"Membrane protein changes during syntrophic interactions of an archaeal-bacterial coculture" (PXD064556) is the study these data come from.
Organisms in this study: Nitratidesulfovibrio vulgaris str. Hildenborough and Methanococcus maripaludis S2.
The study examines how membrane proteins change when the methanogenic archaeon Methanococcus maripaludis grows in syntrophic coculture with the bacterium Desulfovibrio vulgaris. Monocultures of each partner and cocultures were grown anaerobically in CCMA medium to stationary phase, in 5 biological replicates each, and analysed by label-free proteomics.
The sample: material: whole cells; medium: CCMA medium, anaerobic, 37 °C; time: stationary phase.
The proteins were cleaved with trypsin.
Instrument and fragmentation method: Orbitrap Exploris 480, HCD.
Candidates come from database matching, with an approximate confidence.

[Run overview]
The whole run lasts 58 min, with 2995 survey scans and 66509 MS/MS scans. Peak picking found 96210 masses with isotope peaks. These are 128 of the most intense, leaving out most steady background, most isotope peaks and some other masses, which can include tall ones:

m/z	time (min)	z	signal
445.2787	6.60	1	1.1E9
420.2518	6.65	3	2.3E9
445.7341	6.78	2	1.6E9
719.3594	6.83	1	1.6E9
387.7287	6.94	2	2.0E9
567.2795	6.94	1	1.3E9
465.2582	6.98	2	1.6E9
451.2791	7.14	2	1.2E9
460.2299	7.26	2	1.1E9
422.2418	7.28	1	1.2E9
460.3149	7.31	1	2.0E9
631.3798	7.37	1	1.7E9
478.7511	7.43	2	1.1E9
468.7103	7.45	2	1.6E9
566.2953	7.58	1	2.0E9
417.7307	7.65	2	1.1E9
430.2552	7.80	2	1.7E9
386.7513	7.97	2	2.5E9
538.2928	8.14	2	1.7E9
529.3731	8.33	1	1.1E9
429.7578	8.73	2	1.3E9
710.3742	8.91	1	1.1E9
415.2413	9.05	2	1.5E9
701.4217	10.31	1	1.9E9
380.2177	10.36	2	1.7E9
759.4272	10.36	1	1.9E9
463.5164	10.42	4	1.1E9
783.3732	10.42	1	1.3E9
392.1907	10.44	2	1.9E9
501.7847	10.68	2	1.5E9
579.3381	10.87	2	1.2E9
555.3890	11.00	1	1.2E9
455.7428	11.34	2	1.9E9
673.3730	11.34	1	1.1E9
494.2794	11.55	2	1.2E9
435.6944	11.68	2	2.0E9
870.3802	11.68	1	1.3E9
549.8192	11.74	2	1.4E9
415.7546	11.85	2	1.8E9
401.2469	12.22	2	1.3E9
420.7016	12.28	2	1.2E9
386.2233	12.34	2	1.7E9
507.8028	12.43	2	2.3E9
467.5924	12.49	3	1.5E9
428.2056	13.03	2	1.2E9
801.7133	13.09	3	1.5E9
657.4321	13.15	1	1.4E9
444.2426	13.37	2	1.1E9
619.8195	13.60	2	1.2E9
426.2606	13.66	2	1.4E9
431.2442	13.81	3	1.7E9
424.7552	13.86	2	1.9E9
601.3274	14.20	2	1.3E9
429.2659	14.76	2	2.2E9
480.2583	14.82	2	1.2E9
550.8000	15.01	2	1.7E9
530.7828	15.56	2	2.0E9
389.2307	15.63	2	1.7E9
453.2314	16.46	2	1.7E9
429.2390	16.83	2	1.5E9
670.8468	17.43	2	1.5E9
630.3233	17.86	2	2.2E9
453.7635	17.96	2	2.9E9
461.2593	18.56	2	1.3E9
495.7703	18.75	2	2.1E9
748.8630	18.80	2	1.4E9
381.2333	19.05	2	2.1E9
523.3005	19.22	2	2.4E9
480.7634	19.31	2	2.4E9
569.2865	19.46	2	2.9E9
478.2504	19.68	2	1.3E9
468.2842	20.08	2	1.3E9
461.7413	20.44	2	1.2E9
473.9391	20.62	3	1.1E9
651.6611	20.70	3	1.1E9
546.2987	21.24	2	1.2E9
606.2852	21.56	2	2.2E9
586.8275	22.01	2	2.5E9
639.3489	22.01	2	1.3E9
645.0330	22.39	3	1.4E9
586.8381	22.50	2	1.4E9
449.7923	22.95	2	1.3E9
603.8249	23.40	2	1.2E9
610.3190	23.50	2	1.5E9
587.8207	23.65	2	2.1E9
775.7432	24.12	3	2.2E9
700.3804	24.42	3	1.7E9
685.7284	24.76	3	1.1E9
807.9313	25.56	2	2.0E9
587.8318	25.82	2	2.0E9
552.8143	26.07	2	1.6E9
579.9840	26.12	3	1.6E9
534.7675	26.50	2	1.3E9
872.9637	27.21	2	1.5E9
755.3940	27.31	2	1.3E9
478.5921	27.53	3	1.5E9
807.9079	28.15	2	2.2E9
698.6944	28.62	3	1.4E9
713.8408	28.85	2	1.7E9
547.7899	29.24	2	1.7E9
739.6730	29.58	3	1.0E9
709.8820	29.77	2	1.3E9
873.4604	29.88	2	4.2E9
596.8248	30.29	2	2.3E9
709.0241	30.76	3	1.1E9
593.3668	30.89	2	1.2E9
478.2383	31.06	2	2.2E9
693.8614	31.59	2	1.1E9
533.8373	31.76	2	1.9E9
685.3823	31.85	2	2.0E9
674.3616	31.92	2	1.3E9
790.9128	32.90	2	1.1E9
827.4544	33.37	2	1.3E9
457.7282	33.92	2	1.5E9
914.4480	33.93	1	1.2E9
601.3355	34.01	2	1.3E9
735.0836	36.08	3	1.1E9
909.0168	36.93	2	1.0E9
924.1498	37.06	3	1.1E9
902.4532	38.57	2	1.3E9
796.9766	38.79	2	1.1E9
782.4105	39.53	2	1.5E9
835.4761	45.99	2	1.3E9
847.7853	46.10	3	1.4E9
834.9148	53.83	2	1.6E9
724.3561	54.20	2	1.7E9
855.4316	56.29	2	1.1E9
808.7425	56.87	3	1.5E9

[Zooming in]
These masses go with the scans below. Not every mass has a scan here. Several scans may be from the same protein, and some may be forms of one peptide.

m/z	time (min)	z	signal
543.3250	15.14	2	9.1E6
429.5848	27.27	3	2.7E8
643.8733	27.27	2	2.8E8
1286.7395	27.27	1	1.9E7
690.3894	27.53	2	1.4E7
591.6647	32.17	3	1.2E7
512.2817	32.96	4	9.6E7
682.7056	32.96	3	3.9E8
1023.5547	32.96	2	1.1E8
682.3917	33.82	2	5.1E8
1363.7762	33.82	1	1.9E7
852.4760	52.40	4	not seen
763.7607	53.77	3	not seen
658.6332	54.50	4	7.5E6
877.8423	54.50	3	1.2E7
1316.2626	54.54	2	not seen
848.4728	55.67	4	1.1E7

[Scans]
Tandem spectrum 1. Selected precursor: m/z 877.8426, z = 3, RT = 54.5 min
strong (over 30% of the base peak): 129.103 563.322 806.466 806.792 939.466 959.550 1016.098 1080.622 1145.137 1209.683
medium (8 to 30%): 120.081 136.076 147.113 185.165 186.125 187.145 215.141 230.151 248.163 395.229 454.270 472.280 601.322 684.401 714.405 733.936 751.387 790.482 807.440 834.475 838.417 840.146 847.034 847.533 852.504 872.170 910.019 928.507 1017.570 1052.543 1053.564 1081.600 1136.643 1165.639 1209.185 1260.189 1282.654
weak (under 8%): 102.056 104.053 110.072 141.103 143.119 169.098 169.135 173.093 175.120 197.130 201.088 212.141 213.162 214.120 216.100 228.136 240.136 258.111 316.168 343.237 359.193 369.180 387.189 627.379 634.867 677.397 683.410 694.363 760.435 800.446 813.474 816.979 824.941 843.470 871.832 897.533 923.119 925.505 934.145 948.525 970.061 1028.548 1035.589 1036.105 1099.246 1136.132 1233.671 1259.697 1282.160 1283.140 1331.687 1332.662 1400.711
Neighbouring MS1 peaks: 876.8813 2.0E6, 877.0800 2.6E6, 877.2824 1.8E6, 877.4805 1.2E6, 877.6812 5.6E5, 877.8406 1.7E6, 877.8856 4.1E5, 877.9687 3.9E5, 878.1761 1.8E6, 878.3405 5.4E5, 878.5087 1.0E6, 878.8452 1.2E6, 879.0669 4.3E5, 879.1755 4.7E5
Assigned peaks: y1 +K = 147.11, y2 +T = 248.16, y3 +F = 395.23, y5 +PA = 563.32, y6 +M = 694.36, y7 +G = 751.39, y8 +S = 838.42, y9 +T = 939.47, y10 +L = 1052.54, y11 +L = 1165.64, y14^2 +RVV = 760.44, y15^2 +L = 816.98, y16^2 +A = 852.50, y17^2 +D = 910.02, y18^2 +V = 959.55, y19^2 +I = 1016.10, y20^2 +E = 1080.62, y21^2 +E = 1145.14, y22^2 +K = 1209.19, y23^2 +T = 1259.70, y23^3 = 840.15, b2 +IT = 215.14, b3 +K = 343.24, b4 +E = 472.28, b5 +E = 601.32, b6 +I = 714.41, b7 +V = 813.47, b8 +D = 928.51, b11^2 +ALR = 634.87, b12^2 +V = 684.40, b13^2 +V = 733.94, b14^2 +L = 790.48, b15^2 +L = 847.03, b16^2 +T = 897.53, y1-H2O = 129.10, y2-H2O = 230.15, y21-H2O^2 = 1136.13, b2-H2O = 197.13, b4-H2O = 454.27, a2 = 187.15, prec-H2O^3 = 871.83, prec-NH3^3 = 872.17, internal-PA-CO = 141.10, internal-PA = 169.10, internal-IV-CO = 185.17, internal-IV = 213.16, internal-PAF = 316.17, internal-TKE = 359.19, internal-KEE-H2O = 369.18, internal-KEE = 387.19, imm(E) = 102.06, imm(M) = 104.05, imm(F) = 120.08, b15^2+i = 847.53, y21-H2O^2+i = 1136.64, y22^2+i = 1209.68, y23^2+i = 1260.19
Peptide matches:
#1 ITKEEIVDALRVVLLTSGMPAFTK, 0.90
From: Carboxymuconolactone decarboxylase-like domain-containing protein (MMP1156, Q6LY37, Methanococcus maripaludis)

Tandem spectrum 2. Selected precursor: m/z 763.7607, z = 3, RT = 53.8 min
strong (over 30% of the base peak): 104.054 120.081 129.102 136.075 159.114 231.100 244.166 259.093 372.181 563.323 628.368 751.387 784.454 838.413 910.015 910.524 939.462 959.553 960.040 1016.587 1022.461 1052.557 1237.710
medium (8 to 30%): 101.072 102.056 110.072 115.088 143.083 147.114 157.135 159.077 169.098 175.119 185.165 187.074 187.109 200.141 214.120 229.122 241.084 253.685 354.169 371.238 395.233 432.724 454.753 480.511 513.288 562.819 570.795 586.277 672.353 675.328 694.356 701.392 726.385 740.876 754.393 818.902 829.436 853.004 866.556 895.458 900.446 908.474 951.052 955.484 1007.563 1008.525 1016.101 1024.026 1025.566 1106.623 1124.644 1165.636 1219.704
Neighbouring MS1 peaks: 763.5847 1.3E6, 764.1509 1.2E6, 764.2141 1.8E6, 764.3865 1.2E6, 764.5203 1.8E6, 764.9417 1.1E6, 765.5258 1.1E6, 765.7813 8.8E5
Against scan 1, this peptide measures about 342.25 Da lighter. Shared peaks include scan 1's y7, y8, y9, y10, y11, y17^2, y18^2 and y19^2. Shifted by that mass, divided by the ion's charge: that scan's b12^2 to 513.29 (b9^2 here), b13^2 to 562.82 (b10^2 here).
Assigned peaks: y1 +K = 147.11, y3 +FT = 395.23, y5 +PA = 563.32, y6 +M = 694.36, y7 +G = 751.39, y8 +S = 838.41, y9 +T = 939.46, y10 +L = 1052.56, y11 +L = 1165.64, y17^2 = 910.02, y18^2 +V = 959.55, y19^2 +I = 1016.10, b2 +EE = 259.09, b3 +I = 372.18, b5 +VD = 586.28, b9 = 1025.57, b9^2 = 513.29, b10 +V = 1124.64, b10^2 = 562.82, b11 +L = 1237.71, y1-H2O = 129.10, y18-NH3^2 = 951.05, b2-H2O = 241.08, b3-H2O = 354.17, b8-H2O = 908.47, b8-H2O^2 = 454.75, b9-H2O = 1007.56, b9-NH3 = 1008.53, b10-H2O = 1106.62, b11-H2O = 1219.70, a1 = 102.06, a2 = 231.10, internal-DA-CO = 159.08, internal-PA = 169.10, internal-DA = 187.07, imm(M) = 104.05, imm(F) = 120.08, y17^2+i = 910.52
Peptide matches:
#1 EEIVDALRVVLLTSGMPAFTK, 0.99
From: Carboxymuconolactone decarboxylase-like domain-containing protein (MMP1156, Q6LY37, Methanococcus maripaludis)

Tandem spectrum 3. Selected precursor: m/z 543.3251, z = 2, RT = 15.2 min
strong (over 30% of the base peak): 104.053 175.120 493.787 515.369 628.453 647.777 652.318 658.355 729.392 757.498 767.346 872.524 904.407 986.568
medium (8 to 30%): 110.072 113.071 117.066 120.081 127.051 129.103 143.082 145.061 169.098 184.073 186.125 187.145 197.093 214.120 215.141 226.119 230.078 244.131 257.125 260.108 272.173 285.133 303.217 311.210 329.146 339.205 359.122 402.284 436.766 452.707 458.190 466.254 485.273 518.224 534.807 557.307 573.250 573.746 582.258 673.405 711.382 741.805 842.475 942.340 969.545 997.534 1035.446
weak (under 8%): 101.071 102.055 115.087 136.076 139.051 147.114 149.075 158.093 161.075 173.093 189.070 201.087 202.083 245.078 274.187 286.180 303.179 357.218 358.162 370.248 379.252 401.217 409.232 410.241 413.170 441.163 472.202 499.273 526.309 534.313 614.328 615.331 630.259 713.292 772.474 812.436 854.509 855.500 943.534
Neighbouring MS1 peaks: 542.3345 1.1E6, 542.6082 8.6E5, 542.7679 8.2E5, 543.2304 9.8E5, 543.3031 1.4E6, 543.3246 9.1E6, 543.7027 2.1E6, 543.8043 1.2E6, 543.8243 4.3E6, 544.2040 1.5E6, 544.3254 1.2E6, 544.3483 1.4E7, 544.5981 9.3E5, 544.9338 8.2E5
Assigned peaks: y1 +R = 175.12, y2 +K = 303.22, y3 +V = 402.28, y4 +L = 515.37, y5 +L = 628.45, y6 +E = 757.50, y6^2 = 379.25, y7 +D = 872.52, y7^2 = 436.77, y8 +N = 986.57, y8^2 = 493.79, b2 +VN = 214.12, b3 +D = 329.15, b4 +E = 458.19, y1-NH3 = 158.09, y6-H2O^2 = 370.25, y7-H2O = 854.51, y7-NH3 = 855.50, y8-NH3 = 969.55, y8-NH3^2 = 485.27, b2-NH3 = 197.09, b4-NH3 = 441.16, a2 = 186.13, prec-H2O^2 = 534.31, prec-NH3^2 = 534.81, internal-DEL = 358.16, internal-NDE = 359.12, imm(E) = 102.06
Peptide matches:
#1 VNDELLVKR, 0.99
From: Transcriptional regulator, putative (DVU_1519, Q72BW5, Nitratidesulfovibrio vulgaris)

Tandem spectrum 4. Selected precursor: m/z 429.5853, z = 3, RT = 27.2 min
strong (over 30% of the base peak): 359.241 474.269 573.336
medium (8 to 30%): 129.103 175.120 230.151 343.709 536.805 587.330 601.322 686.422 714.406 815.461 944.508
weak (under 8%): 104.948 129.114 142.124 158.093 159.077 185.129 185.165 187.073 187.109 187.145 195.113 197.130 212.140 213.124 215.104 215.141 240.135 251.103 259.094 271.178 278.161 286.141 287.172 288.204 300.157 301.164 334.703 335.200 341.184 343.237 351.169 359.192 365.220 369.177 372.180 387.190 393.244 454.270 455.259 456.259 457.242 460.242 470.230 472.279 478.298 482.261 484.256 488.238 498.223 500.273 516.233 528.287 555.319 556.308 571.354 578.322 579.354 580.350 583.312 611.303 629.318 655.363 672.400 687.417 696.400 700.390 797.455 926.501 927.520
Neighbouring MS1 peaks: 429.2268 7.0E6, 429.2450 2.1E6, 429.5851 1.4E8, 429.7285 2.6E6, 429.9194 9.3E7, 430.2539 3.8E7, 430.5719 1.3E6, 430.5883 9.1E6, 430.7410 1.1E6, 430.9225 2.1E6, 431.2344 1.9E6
Compared with scan 1, the neutral mass is about 1344.77 Da lighter. Shared peaks include that scan's b2, b3, b4, b5 and b6. Shifted by that mass, divided by the ion's charge: scan 1's y18^2 to 287.17 (y5^2 here), y22^2 to 536.81 (y9^2 here).
Assigned peaks: y1 +R = 175.12, y2 +L = 288.20, y3 +A = 359.24, y4 +D = 474.27, y5 +V = 573.34, y5^2 = 287.17, y6 +I = 686.42, y7 +E = 815.46, y8 +E = 944.51, y9^2 +K = 536.81, y10^2 +T = 587.33, b2 +IT = 215.14, b3 +K = 343.24, b4 +E = 472.28, b5 +E = 601.32, b5^2 = 301.16, b6 +I = 714.41, b9^2 +VDA = 500.27, y1-NH3 = 158.09, y2-NH3 = 271.18, y4-H2O = 456.26, y4-NH3 = 457.24, y5-NH3 = 556.31, y6-NH3^2 = 335.20, y7-H2O = 797.46, y8-H2O = 926.50, y9-NH3^2 = 528.29, y10-H2O^2 = 578.32, b2-H2O = 197.13, b4-H2O = 454.27, b5-H2O = 583.31, b6-H2O = 696.40, a2 = 187.15, internal-DA-CO = 159.08, internal-AL = 185.13, internal-DA = 187.07, internal-VD-CO = 187.11, internal-TK-H2O = 212.14, internal-VD = 215.10, internal-TK = 230.15, internal-EE = 259.09, internal-VDA = 286.14, internal-DAL = 300.16, internal-TKE-H2O = 341.18, internal-TKE = 359.19, internal-KEE-H2O = 369.18, internal-EEI = 372.18, internal-KEE = 387.19, internal-TKEE = 488.24, imm(R) = 129.11
Peptide matches:
#1 ITKEEIVDALR, 0.99
From: Carboxymuconolactone decarboxylase-like domain-containing protein (MMP1156, Q6LY37, Methanococcus maripaludis)

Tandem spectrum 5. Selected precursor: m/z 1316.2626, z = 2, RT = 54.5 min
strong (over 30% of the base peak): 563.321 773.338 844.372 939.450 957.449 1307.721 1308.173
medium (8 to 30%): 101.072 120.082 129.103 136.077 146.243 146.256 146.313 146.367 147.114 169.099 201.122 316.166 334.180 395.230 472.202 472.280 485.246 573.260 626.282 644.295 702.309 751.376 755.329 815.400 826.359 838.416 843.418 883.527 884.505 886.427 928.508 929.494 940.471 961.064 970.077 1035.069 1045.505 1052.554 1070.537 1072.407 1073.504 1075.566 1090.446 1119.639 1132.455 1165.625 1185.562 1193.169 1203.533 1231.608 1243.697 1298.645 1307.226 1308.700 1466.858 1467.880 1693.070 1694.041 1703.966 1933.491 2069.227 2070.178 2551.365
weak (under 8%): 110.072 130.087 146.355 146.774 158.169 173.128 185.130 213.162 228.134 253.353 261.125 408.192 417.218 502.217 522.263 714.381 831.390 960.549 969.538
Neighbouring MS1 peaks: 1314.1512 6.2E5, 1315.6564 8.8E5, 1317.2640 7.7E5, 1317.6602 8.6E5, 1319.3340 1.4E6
Same neutral mass as scan 1, in a different charge state and at about the same time. The peaks in common include scan 1's y1, y3, y5, y7, y8, y9, y10 and y11.
Assigned peaks: y1 +K = 147.11, y3 +FT = 395.23, y5 +PA = 563.32, y7 +GM = 751.38, y8 +S = 838.42, y9 +T = 939.45, y10 +L = 1052.55, y11 +L = 1165.63, y16 = 1703.97, b4 = 472.28, b8 = 928.51, b13 = 1466.86, b19^2 = 1035.07, y1-H2O = 129.10, y1-NH3 = 130.09, b18-H2O^2 = 960.55, b18-NH3^2 = 961.06, prec-H2O^2 = 1307.23, prec-NH3^2 = 1307.72, internal-PAF = 316.17, internal-PAFT = 417.22, imm(F) = 120.08
Peptide matches:
#1 ITKEEIVDALRVVLLTSGMPAFTK, 0.90
From: Carboxymuconolactone decarboxylase-like domain-containing protein (MMP1156, Q6LY37, Methanococcus maripaludis)

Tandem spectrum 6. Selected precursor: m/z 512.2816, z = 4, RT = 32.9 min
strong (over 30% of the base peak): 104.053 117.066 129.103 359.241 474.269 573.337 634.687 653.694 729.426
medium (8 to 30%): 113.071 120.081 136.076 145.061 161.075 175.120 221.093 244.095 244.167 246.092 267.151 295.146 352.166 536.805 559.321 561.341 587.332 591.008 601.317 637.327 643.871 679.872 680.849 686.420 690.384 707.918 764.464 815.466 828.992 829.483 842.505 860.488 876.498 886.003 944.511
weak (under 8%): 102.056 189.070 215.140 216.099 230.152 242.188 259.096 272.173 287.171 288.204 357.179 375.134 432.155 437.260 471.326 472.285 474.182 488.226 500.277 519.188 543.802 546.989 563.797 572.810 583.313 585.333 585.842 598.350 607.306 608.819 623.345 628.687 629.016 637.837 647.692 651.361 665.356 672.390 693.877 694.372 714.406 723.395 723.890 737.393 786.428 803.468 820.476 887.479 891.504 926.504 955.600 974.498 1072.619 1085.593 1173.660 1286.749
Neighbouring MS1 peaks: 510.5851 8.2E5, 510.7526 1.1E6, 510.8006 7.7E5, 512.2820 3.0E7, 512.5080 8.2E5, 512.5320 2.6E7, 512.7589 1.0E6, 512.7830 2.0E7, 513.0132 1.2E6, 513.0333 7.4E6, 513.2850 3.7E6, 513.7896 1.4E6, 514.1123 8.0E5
Relative to scan 4, the neutral mass is about 759.36 Da heavier. The peaks in common include that scan's y4, y5, y5^2, y6, y7, y8, y9^2 and y10^2. Shifted by that mass, divided by the ion's charge: scan 4's b2 to 974.50 (b9 here), b5^2 to 680.85 (b12^2 here).
Assigned peaks: y1 +R = 175.12, y2 +L = 288.20, y3 +A = 359.24, y4 +D = 474.27, y5 +V = 573.34, y5^2 = 287.17, y6 +I = 686.42, y7 +E = 815.47, y8 +E = 944.51, y9 +K = 1072.62, y9^2 = 536.81, y10 +T = 1173.66, y10^2 = 587.33, y11 +I = 1286.75, y11^2 = 643.87, y12^2 +K = 707.92, y12^3 = 472.29, y13^2 +L = 764.46, y14^2 +E = 828.99, y15^2 +N = 886.00, y15^3 = 591.01, y16^3 +M = 634.69, y17^3 +G = 653.69, b2 +SG = 145.06, b5 +MNE = 519.19, b9 = 974.50, b12^2 +KEE = 680.85, b13^2 +I = 737.39, y8-H2O = 926.50, y14-NH3^2 = 820.48, a2 = 117.07, internal-GM-CO = 161.08, internal-GM = 189.07, internal-IT = 215.14, internal-NE-CO = 216.10, internal-TK = 230.15, internal-LK = 242.19, internal-NE = 244.10, internal-MN = 246.09, internal-EE = 259.10, internal-NEL = 357.18, internal-MNE = 375.13, internal-GMNE = 432.16, internal-KEEI = 500.28, imm(E) = 102.06, imm(M) = 104.05
Peptide matches:
#1 SGMNELKITKEEIVDALR, 0.99
From: Carboxymuconolactone decarboxylase-like domain-containing protein (MMP1156, Q6LY37, Methanococcus maripaludis)
Probably mixed in: YGLEGFIPK, 2+, precursor 512.28. Ions: b2 = 221.09, y2 = 244.17, y5 = 561.34, y6 = 690.38, y7 = 803.47, y8 = 860.49

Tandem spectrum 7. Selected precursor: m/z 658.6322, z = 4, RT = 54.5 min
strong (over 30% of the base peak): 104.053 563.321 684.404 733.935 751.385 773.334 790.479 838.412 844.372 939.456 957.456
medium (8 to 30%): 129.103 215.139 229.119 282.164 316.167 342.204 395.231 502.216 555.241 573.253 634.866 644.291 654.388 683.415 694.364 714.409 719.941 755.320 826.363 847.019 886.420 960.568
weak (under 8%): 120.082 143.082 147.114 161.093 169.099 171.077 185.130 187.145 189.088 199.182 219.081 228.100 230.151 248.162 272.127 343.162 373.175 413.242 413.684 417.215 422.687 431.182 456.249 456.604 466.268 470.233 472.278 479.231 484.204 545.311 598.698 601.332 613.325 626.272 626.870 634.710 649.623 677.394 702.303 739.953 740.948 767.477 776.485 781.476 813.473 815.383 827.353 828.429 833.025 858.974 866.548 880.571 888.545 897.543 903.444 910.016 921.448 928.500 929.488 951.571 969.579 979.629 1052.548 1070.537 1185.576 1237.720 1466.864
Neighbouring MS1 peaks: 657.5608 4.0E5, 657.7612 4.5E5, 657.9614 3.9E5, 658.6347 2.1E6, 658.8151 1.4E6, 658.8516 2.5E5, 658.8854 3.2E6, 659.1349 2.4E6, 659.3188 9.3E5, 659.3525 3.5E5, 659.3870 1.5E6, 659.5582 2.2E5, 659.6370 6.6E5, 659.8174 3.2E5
Same neutral mass as scan 1, at another charge and at about the same time. Recurring here: that scan's y3, y5, y6, y7, y8, y9, y10 and y17^2.
Assigned peaks: y1 +K = 147.11, y2 +T = 248.16, y3 +F = 395.23, y4 +A = 466.27, y5 +P = 563.32, y5^2 = 282.16, y6 +M = 694.36, y7 +G = 751.39, y8 +S = 838.41, y9 +T = 939.46, y9^2 = 470.23, y10 +L = 1052.55, y17^2 = 910.02, b2 +IT = 215.14, b4 +KE = 472.28, b6 +EI = 714.41, b7 +V = 813.47, b8 +D = 928.50, b11^2 +ALR = 634.87, b12^2 +V = 684.40, b12^3 = 456.60, b13 +V = 1466.86, b13^2 = 733.94, b14^2 +L = 790.48, b15^2 +L = 847.02, b16^2 +T = 897.54, b16^3 = 598.70, b18^2 +SG = 969.58, y1-H2O = 129.10, y2-H2O = 230.15, y5-H2O = 545.31, y9-H2O = 921.45, b14-H2O^2 = 781.48, b16-H2O^2 = 888.55, b18-H2O^2 = 960.57, a2 = 187.15, internal-TS-CO = 161.09, internal-PA = 169.10, internal-TS-H2O = 171.08, internal-AL = 185.13, internal-TS = 189.09, internal-PAF = 316.17, internal-EIV = 342.20, internal-PAFT = 417.22, imm(M) = 104.05, imm(F) = 120.08
Peptide matches:
#1 ITKEEIVDALRVVLLTSGMPAFTK, 0.99
From: Carboxymuconolactone decarboxylase-like domain-containing protein (MMP1156, Q6LY37, Methanococcus maripaludis)

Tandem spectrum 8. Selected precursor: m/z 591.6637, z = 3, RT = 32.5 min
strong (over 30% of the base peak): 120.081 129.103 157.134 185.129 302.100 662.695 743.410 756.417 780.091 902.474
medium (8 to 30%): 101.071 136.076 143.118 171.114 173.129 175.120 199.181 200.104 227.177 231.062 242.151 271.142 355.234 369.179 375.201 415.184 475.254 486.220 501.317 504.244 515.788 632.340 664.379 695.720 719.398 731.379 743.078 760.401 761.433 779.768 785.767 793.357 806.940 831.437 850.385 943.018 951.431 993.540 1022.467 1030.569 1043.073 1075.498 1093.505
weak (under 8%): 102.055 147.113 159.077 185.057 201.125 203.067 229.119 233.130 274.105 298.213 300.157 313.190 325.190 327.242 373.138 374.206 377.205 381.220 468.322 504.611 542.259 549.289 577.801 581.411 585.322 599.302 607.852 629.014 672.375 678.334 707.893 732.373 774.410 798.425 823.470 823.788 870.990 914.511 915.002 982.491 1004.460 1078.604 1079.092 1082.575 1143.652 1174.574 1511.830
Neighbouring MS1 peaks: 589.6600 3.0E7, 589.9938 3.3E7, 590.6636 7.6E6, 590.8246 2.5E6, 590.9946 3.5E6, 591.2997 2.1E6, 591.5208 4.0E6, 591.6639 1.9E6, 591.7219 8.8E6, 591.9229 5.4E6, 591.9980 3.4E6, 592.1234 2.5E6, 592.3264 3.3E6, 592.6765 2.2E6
Assigned peaks: y1 +K = 147.11, y3 +TE = 377.21, y5 +TA = 549.29, y6 +E = 678.33, y7 +D = 793.36, y8 +G = 850.39, y9 +T = 951.43, y10 +A = 1022.47, y11 +A = 1093.51, b2 +LI = 227.18, b3 +A = 298.21, b5 +IG = 468.32, b6 +I = 581.41, y1-H2O = 129.10, y10-H2O = 1004.46, y11-H2O = 1075.50, y12-H2O = 1174.57, a2 = 199.18, imm(E) = 102.06
Peptide matches:
#1 LIAIGIVAATGDETATEK, 0.90
From: Carboxymuconolactone decarboxylase-like domain-containing protein (MMP1156, Q6LY37, Methanococcus maripaludis)
Probably mixed in: ALDDAIQAAVTGSKTPAEALKAAQKEAER, 5+, precursor 591.52. Ions: y1 = 175.12, b2 = 185.13, b3 = 300.16, y3 = 375.20, b4 = 415.18, b5 = 486.22, y4 = 504.24, b6 = 599.30, y5 = 632.34, y6 = 760.40, y7 = 831.44, y8 = 902.47, y9 = 1030.57, y10 = 1143.65, y14 = 1511.83

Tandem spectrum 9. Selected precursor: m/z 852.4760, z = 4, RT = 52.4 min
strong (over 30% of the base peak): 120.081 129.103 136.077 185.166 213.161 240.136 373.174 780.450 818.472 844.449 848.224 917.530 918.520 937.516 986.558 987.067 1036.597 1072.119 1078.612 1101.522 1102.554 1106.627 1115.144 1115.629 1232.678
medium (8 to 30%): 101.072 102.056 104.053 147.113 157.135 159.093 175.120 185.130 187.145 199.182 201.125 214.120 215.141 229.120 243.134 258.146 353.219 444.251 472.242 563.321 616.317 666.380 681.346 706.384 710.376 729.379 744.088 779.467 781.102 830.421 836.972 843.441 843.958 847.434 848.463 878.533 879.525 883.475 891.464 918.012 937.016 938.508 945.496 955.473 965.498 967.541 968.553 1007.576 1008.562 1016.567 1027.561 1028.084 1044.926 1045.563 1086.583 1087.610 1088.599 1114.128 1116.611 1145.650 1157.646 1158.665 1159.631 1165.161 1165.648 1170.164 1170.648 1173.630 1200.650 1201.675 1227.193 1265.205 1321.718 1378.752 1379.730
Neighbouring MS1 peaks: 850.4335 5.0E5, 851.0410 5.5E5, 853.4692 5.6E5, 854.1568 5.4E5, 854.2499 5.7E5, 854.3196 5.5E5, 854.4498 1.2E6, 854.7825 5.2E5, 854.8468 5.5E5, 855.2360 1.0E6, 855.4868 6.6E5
Assigned peaks: y1 +K = 147.11, y5 = 563.32, y9 = 955.47, y17^2 = 918.01, y18^2 +V = 967.54, y20^2 +EI = 1088.60, b11^2 = 616.32, b21^2 = 1170.16, b21^3 = 780.45, y1-H2O = 129.10, y9-CH4SO = 891.46, prec-NH3^4 = 848.22, imm(E) = 102.06, imm(M) = 104.05, imm(F) = 120.08, y17^2+i = 918.52
Peptide matches:
#1 SGMNELKITKEEIVDALRVVLLTSGM[Oxidation]PAFTK, 0.60
From: Carboxymuconolactone decarboxylase-like domain-containing protein (MMP1156, Q6LY37, Methanococcus maripaludis), if the peptide is right
Probably mixed in: SGLDVSDIVLEALASSK, 2+, precursor 852.46. Ions: b3 = 258.15, b4 = 373.17, b5 = 472.24, y9 = 917.53, y11 = 1145.65, y12 = 1232.68

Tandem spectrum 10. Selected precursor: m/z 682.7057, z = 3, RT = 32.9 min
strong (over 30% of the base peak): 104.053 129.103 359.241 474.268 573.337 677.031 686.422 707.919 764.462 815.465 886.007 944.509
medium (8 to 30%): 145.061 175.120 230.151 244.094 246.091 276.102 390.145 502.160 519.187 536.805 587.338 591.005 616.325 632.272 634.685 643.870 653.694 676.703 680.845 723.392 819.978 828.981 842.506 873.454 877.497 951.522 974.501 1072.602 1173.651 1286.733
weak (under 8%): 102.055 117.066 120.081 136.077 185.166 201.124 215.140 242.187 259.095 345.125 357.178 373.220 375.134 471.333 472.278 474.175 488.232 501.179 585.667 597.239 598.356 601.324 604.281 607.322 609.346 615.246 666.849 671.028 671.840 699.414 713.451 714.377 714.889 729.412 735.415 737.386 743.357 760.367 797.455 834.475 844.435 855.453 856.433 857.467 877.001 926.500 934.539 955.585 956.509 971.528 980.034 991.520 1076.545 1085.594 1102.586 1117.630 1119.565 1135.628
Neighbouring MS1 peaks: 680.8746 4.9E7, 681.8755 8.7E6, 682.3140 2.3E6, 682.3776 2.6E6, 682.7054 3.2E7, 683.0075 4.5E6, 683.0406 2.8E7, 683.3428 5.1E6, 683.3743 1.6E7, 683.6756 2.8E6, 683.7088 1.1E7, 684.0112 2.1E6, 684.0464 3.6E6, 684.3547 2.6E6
Same neutral mass as scan 6, at another charge and at about the same time. Shared peaks include that scan's y11^2, y12^2, y13^2, y14^2, y15^2, y15^3, y16^3 and y17^3.
Assigned peaks: y1 +R = 175.12, y3 +AL = 359.24, y4 +D = 474.27, y5 +V = 573.34, y6 +I = 686.42, y7 +E = 815.47, y8 +E = 944.51, y9 +K = 1072.60, y9^2 = 536.81, y10 +T = 1173.65, y11 +I = 1286.73, y11^2 = 643.87, y12^2 +K = 707.92, y13^2 +L = 764.46, y14^2 +E = 828.98, y15^2 +N = 886.01, y15^3 = 591.01, y16^2 +M = 951.52, y16^3 = 634.69, y17^2 +G = 980.03, y17^3 = 653.69, b2 +SG = 145.06, b3 +M = 276.10, b4 +N = 390.15, b5 +E = 519.19, b6 +L = 632.27, b7 +K = 760.37, b8 +I = 873.45, b9 +T = 974.50, b10 +K = 1102.59, b11^2 +E = 616.33, b12^2 +E = 680.85, b13^2 +I = 737.39, b15^2 +VD = 844.44, y7-H2O = 797.46, y8-H2O = 926.50, y14-H2O^2 = 819.98, y15-H2O^2 = 877.00, y15-NH3^2 = 877.50, y17-NH3^2 = 971.53, b5-H2O = 501.18, b5-NH3 = 502.16, b6-NH3 = 615.25, b8-NH3 = 856.43, b11-H2O^2 = 607.32, b12-H2O^2 = 671.84, a2 = 117.07, a6 = 604.28, prec-H2O^3 = 676.70, prec-NH3^3 = 677.03, internal-IT = 215.14, internal-TK = 230.15, internal-LK = 242.19, internal-NE = 244.09, internal-MN = 246.09, internal-EE = 259.10, internal-NEL = 357.18, internal-MNE = 375.13, internal-KITK = 471.33, internal-ITKE = 472.28, imm(E) = 102.06, imm(M) = 104.05
Peptide matches:
#1 SGMNELKITKEEIVDALR, 0.99
From: Carboxymuconolactone decarboxylase-like domain-containing protein (MMP1156, Q6LY37, Methanococcus maripaludis)

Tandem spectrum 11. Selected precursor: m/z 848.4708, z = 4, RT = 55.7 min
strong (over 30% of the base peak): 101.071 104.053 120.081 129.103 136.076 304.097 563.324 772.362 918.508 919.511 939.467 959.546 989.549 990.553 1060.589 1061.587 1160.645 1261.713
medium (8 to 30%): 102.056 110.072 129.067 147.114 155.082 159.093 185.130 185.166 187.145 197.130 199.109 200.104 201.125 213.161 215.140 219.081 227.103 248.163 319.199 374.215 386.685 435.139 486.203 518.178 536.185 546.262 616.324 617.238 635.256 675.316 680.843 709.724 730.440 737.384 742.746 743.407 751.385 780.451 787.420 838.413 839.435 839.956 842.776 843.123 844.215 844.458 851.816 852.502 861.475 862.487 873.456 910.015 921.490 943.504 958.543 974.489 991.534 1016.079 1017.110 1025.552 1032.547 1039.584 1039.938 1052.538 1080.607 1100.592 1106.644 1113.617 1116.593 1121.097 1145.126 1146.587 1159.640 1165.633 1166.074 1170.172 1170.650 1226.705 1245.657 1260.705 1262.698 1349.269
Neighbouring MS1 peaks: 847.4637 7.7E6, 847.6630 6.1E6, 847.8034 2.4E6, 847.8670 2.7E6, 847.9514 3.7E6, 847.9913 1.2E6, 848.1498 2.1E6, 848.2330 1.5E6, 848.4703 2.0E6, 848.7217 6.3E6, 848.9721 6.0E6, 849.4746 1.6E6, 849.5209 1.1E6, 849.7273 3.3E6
Compared with scan 5, the neutral mass is about 759.34 Da heavier. Shared peaks include scan 5's y1, y5, y7, y8, y9, y10 and y11.
Assigned peaks: y1 +K = 147.11, y2 +T = 248.16, y5 +PAF = 563.32, y7 +GM = 751.39, y8 +S = 838.41, y9 +T = 939.47, y10 +L = 1052.54, y11 +L = 1165.63, y16^2 = 852.50, y17^2 +D = 910.02, y18^2 +V = 959.55, y19^2 +I = 1016.08, y20^2 +E = 1080.61, y21^2 +E = 1145.13, b8 = 873.46, b9 +T = 974.49, b11^2 +KE = 616.32, b12^2 +E = 680.84, b13^2 +I = 737.38, b19^3 = 709.72, b20^2 +V = 1113.62, b20^3 = 742.75, b21^2 +L = 1170.17, b21^3 = 780.45, b22^2 +L = 1226.71, b23^3 +T = 851.82, b25^2 +SG = 1349.27, b26^3 +M = 943.50, y1-H2O = 129.10, prec-NH3^4 = 844.22, imm(E) = 102.06, imm(M) = 104.05, imm(F) = 120.08
Peptide matches:
#1 SGMNELKITKEEIVDALRVVLLTSGMPAFTK, 0.99
From: Carboxymuconolactone decarboxylase-like domain-containing protein (MMP1156, Q6LY37, Methanococcus maripaludis)
Probably mixed in: DMGMTVAAGMAIQVTAK, 2+, precursor 847.92. Ions: b3 = 304.10, y3 = 319.20, b4 = 435.14, b5 = 536.19, b6 = 635.26, y9 = 918.51, y10 = 989.55, y11 = 1060.59, y13 = 1260.71

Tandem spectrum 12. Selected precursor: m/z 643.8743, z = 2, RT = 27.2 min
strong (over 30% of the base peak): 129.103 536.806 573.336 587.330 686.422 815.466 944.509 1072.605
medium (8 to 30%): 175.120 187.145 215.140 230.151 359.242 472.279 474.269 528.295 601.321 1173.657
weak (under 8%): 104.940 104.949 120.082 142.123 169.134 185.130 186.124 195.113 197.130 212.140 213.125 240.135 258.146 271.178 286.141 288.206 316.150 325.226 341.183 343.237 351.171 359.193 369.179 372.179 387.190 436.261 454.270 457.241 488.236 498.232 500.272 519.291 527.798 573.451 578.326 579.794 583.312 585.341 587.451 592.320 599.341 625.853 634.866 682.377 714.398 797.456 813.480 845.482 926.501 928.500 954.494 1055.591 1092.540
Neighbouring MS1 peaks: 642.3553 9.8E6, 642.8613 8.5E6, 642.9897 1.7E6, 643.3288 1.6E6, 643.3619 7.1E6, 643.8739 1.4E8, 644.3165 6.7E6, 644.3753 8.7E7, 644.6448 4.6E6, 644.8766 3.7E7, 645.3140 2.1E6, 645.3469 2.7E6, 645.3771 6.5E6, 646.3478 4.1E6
The same neutral mass as scan 4, in a different charge state and at about the same time. Shared peaks include scan 4's y3, y4, y5, y6, y7, y8, y9^2 and y10^2.
Assigned peaks: y1 +R = 175.12, y2 +L = 288.21, y3 +A = 359.24, y4 +D = 474.27, y5 +V = 573.34, y6 +I = 686.42, y7 +E = 815.47, y8 +E = 944.51, y9 +K = 1072.61, y9^2 = 536.81, y10 +T = 1173.66, y10^2 = 587.33, b2 +IT = 215.14, b3 +K = 343.24, b4 +E = 472.28, b5 +E = 601.32, b6 +I = 714.40, b7 +V = 813.48, b8 +D = 928.50, b9^2 +A = 500.27, y2-NH3 = 271.18, y4-NH3 = 457.24, y7-H2O = 797.46, y8-H2O = 926.50, y9-NH3 = 1055.59, y9-H2O^2 = 527.80, y9-NH3^2 = 528.30, y10-H2O^2 = 578.33, b2-H2O = 197.13, b3-H2O = 325.23, b4-H2O = 454.27, b5-H2O = 583.31, a2 = 187.15, prec-H2O^2 = 634.87, internal-AL = 185.13, internal-TK-H2O = 212.14, internal-TK = 230.15, internal-KE-H2O = 240.14, internal-KE = 258.15, internal-VDA = 286.14, internal-TKE-H2O = 341.18, internal-TKE = 359.19, internal-KEE-H2O = 369.18, internal-EEI = 372.18, internal-KEE = 387.19, internal-TKEE = 488.24
Peptide matches:
#1 ITKEEIVDALR, 0.99
From: Carboxymuconolactone decarboxylase-like domain-containing protein (MMP1156, Q6LY37, Methanococcus maripaludis)

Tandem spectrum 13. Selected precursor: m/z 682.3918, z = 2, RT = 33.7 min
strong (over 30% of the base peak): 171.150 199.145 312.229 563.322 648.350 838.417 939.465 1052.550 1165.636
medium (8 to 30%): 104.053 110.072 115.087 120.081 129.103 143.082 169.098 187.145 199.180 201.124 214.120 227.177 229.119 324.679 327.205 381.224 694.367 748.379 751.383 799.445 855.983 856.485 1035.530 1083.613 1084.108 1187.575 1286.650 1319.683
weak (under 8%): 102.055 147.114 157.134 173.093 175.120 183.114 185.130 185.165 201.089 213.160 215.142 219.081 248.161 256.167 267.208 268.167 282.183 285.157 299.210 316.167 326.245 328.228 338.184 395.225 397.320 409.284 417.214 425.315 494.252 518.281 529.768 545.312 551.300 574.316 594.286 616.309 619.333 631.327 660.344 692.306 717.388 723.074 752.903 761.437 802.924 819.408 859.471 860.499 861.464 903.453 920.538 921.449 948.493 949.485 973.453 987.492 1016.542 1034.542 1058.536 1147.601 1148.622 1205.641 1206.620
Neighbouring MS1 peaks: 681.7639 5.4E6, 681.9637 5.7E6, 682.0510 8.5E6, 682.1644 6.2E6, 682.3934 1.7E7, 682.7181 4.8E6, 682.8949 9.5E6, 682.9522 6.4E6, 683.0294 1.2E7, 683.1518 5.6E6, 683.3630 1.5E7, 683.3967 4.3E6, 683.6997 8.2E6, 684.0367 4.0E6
Against scan 2, the neutral mass is about 925.49 Da lighter. The peaks in common include that scan's y1, y5, y6, y7, y8, y9, y10 and y11.
Assigned peaks: y1 +K = 147.11, y2 +T = 248.16, y5 +PAF = 563.32, y6 +M = 694.37, y7 +G = 751.38, y8 +S = 838.42, y9 +T = 939.47, y10 +L = 1052.55, y11 +L = 1165.64, b2 +VV = 199.15, b3 +L = 312.23, b4 +L = 425.32, y1-H2O = 129.10, y5-H2O = 545.31, y9-H2O = 921.45, y10-H2O = 1034.54, y10-NH3 = 1035.53, y11-H2O^2 = 574.32, a2 = 171.15, a4 = 397.32, internal-PA = 169.10, internal-VL-CO = 185.17, internal-LL-CO = 199.18, internal-VL = 213.16, internal-LL = 227.18, internal-PAF = 316.17, internal-VLL = 326.25, internal-PAFT = 417.21, imm(M) = 104.05, imm(F) = 120.08
Peptide matches:
#1 VVLLTSGMPAFTK, 0.99
From: Carboxymuconolactone decarboxylase-like domain-containing protein (MMP1156, Q6LY37, Methanococcus maripaludis)
Probably mixed in: TLEGRDFPAAEVIPFASAR, 3+, precursor 683.03. Ions: y1 = 175.12, b2 = 215.14, y5 = 551.30, y6 = 648.35, y7 = 761.44, b7 = 819.41, y8 = 860.50, b9 = 987.49, b10 = 1058.54, b11 = 1187.58, b12 = 1286.65

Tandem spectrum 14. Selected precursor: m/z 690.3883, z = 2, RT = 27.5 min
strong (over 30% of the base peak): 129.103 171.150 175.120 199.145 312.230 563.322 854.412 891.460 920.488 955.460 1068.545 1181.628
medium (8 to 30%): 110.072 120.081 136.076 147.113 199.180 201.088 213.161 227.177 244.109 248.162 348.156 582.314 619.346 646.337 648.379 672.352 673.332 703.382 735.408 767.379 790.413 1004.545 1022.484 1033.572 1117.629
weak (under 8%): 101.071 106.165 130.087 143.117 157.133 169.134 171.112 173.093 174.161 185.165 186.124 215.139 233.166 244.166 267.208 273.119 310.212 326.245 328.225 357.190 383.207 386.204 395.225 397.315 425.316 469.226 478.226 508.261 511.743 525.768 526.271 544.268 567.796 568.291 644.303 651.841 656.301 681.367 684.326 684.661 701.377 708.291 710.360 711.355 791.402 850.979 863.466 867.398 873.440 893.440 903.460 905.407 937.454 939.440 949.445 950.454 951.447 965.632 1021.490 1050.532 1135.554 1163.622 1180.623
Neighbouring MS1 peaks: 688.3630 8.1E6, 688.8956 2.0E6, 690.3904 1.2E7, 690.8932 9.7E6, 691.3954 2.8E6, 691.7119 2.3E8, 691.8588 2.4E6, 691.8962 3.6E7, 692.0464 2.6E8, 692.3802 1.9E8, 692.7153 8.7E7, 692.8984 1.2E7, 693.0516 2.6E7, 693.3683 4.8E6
Compared with scan 13, the neutral mass is about 15.99 Da heavier. The peaks in common include that scan's b2, b3, b4, y1, y2 and y5. Moved by the same mass: scan 13's y6 to 710.36, y7 to 767.38, y8 to 854.41, y9 to 955.46, y10 to 1068.55.
Assigned peaks: y1 +K = 147.11, y2 +T = 248.16, y5 +PAF = 563.32, y6 +M[Oxidation] = 710.36, y7 +G = 767.38, y8 +S = 854.41, y9 +T = 955.46, y10 +L = 1068.55, y11 +L = 1181.63, b2 +VV = 199.15, b3 +L = 312.23, b4 +L = 425.32, y1-H2O = 129.10, y1-NH3 = 130.09, y7-CH4SO = 703.38, y8-CH4SO = 790.41, y9-CH4SO = 891.46, y9-H2O = 937.45, y9-H2O^2 = 469.23, y10-CH4SO = 1004.55, y10-H2O = 1050.53, y10-H2O^2 = 525.77, y11-CH4SO = 1117.63, y11-H2O = 1163.62, y11-H2O^2 = 582.31, a2 = 171.15, internal-VL-CO = 185.17, internal-LL-CO = 199.18, internal-VL = 213.16, internal-LT = 215.14, internal-LL = 227.18, internal-LLT-H2O = 310.21, internal-VLL = 326.25, internal-LLT = 328.23, imm(F) = 120.08, y10-H2O^2+i = 526.27
Peptide matches:
#1 VVLLTSGM[Oxidation]PAFTK, 0.99
From: Carboxymuconolactone decarboxylase-like domain-containing protein (MMP1156, Q6LY37, Methanococcus maripaludis)

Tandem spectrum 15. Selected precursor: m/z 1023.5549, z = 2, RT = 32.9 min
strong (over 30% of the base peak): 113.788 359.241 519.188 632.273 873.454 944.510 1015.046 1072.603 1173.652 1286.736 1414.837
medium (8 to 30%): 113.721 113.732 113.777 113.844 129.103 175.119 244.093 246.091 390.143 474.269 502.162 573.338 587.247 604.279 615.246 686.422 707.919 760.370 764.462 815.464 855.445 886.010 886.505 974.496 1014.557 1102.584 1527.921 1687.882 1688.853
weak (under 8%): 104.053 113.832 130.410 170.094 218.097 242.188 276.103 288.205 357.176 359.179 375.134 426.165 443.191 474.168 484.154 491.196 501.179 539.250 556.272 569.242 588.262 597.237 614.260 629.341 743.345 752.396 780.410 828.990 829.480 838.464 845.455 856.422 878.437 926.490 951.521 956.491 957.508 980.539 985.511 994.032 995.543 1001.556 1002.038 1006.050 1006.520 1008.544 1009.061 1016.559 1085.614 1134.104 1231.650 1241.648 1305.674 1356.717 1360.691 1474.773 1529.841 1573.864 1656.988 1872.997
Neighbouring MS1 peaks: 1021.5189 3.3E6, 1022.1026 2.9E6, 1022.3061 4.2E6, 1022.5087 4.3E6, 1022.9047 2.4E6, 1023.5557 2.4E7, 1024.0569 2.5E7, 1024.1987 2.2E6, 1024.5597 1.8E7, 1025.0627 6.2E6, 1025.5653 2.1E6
The same neutral mass as scan 10, at another charge and at about the same time. Recurring here: scan 10's y9, y10, y11, y12^2, y13^2, y14^2, y15^2 and y16^2.
Assigned peaks: y1 +R = 175.12, y2 +L = 288.21, y3 +A = 359.24, y4 +D = 474.27, y5 +V = 573.34, y6 +I = 686.42, y7 +E = 815.46, y8 +E = 944.51, y9 +K = 1072.60, y10 +T = 1173.65, y11 +I = 1286.74, y12 +K = 1414.84, y12^2 = 707.92, y13 +L = 1527.92, y13^2 = 764.46, y14^2 +E = 828.99, y15^2 +N = 886.01, y16^2 +M = 951.52, b3 +SGM = 276.10, b4 +N = 390.14, b5 +E = 519.19, b6 +L = 632.27, b7 +K = 760.37, b8 +I = 873.45, b9 +T = 974.50, b11 +KE = 1231.65, b12 +E = 1360.69, b15 +IVD = 1687.88, y8-H2O = 926.49, b5-H2O = 501.18, b5-NH3 = 502.16, b6-H2O = 614.26, b6-NH3 = 615.25, b7-NH3 = 743.35, b8-H2O = 855.45, b8-NH3 = 856.42, b9-H2O = 956.49, a5 = 491.20, a6 = 604.28, a8 = 845.46, prec-H2O^2 = 1014.56, prec-NH3^2 = 1015.05, internal-MN-CO = 218.10, internal-LK = 242.19, internal-NE = 244.09, internal-MN = 246.09, internal-NEL = 357.18, internal-MNE = 375.13, imm(M) = 104.05, y15^2+i = 886.51
Peptide matches:
#1 SGMNELKITKEEIVDALR, 0.99
From: Carboxymuconolactone decarboxylase-like domain-containing protein (MMP1156, Q6LY37, Methanococcus maripaludis)

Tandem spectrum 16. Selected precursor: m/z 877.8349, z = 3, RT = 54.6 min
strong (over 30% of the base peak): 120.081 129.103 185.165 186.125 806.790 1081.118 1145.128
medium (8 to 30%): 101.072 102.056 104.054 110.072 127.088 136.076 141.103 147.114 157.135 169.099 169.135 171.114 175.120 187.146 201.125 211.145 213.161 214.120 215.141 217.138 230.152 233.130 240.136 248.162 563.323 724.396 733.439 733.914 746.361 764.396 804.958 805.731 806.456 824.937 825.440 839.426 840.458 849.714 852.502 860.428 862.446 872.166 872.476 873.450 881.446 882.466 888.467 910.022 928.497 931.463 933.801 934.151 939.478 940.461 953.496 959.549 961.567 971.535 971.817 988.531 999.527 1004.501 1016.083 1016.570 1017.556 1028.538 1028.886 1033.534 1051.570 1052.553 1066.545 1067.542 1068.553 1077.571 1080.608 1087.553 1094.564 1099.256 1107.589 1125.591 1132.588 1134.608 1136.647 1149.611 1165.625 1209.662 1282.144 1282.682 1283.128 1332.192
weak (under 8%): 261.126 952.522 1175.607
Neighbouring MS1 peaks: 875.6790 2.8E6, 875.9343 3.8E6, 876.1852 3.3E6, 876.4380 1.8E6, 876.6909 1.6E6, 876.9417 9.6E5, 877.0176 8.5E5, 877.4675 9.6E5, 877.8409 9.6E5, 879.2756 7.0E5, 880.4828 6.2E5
Same neutral mass as scan 7, at another charge and at about the same time. Recurring here: that scan's b2, b8, y1, y2, y5, y9, y10 and y17^2.
Assigned peaks: y1 +K = 147.11, y2 +T = 248.16, y5 +PAF = 563.32, y9 = 939.48, y10 +L = 1052.55, y11 +L = 1165.63, y16^2 = 852.50, y17^2 +D = 910.02, y18^2 +V = 959.55, y19^2 +I = 1016.08, y20^2 +E = 1080.61, y21^2 +E = 1145.13, y22^3 +K = 806.46, b2 +IT = 215.14, b8 = 928.50, b9 +A = 999.53, y1-H2O = 129.10, y2-H2O = 230.15, a2 = 187.15, prec-NH3^3 = 872.17, imm(E) = 102.06, imm(M) = 104.05, imm(F) = 120.08, y22^3+i = 806.79, y20^2+i = 1081.12
Peptide matches:
#1 ITKEEIVDALRVVLLTSGMPAFTK, 0.99
From: Carboxymuconolactone decarboxylase-like domain-containing protein (MMP1156, Q6LY37, Methanococcus maripaludis)

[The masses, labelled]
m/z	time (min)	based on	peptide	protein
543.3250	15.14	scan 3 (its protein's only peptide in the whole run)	VNDELLVKR	Transcriptional regulator, putative (Q72BW5) (rests on one peptide)
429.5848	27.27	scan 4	ITKEEIVDALR	Carboxymuconolactone decarboxylase-like domain-containing protein (Q6LY37)
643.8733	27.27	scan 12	ITKEEIVDALR	Carboxymuconolactone decarboxylase-like domain-containing protein (Q6LY37)
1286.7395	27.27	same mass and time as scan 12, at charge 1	ITKEEIVDALR	Carboxymuconolactone decarboxylase-like domain-containing protein (Q6LY37)
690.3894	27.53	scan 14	VVLLTSGM[Oxidation]PAFTK	Carboxymuconolactone decarboxylase-like domain-containing protein (Q6LY37)
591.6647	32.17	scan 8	LIAIGIVAATGDETATEK	Carboxymuconolactone decarboxylase-like domain-containing protein (Q6LY37)
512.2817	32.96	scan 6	SGMNELKITKEEIVDALR	Carboxymuconolactone decarboxylase-like domain-containing protein (Q6LY37)
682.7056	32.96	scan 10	SGMNELKITKEEIVDALR	Carboxymuconolactone decarboxylase-like domain-containing protein (Q6LY37)
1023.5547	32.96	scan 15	SGMNELKITKEEIVDALR	Carboxymuconolactone decarboxylase-like domain-containing protein (Q6LY37)
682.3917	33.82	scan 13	VVLLTSGMPAFTK	Carboxymuconolactone decarboxylase-like domain-containing protein (Q6LY37)
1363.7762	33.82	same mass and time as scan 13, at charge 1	VVLLTSGMPAFTK	Carboxymuconolactone decarboxylase-like domain-containing protein (Q6LY37)
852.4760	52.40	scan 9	SGMNELKITKEEIVDALRVVLLTSGM[Oxidation]PAFTK (uncertain)	Carboxymuconolactone decarboxylase-like domain-containing protein (Q6LY37), if the peptide is right
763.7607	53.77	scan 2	EEIVDALRVVLLTSGMPAFTK	Carboxymuconolactone decarboxylase-like domain-containing protein (Q6LY37)
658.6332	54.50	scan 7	ITKEEIVDALRVVLLTSGMPAFTK	Carboxymuconolactone decarboxylase-like domain-containing protein (Q6LY37)
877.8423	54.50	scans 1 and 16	ITKEEIVDALRVVLLTSGMPAFTK	Carboxymuconolactone decarboxylase-like domain-containing protein (Q6LY37)
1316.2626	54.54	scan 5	ITKEEIVDALRVVLLTSGMPAFTK	Carboxymuconolactone decarboxylase-like domain-containing protein (Q6LY37)
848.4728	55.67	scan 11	SGMNELKITKEEIVDALRVVLLTSGMPAFTK	Carboxymuconolactone decarboxylase-like domain-containing protein (Q6LY37)

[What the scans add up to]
- Scans 1, 2, 4, 5, 6, 7, 8, 10, 11, 12, 13, 14, 15 and 16: 7 peptides of Carboxymuconolactone decarboxylase-like domain-containing protein (MMP1156, Q6LY37, Methanococcus maripaludis). These scans cover residues 45-62 and 66-96 of its 104 residues. Scan 9 may belong here too.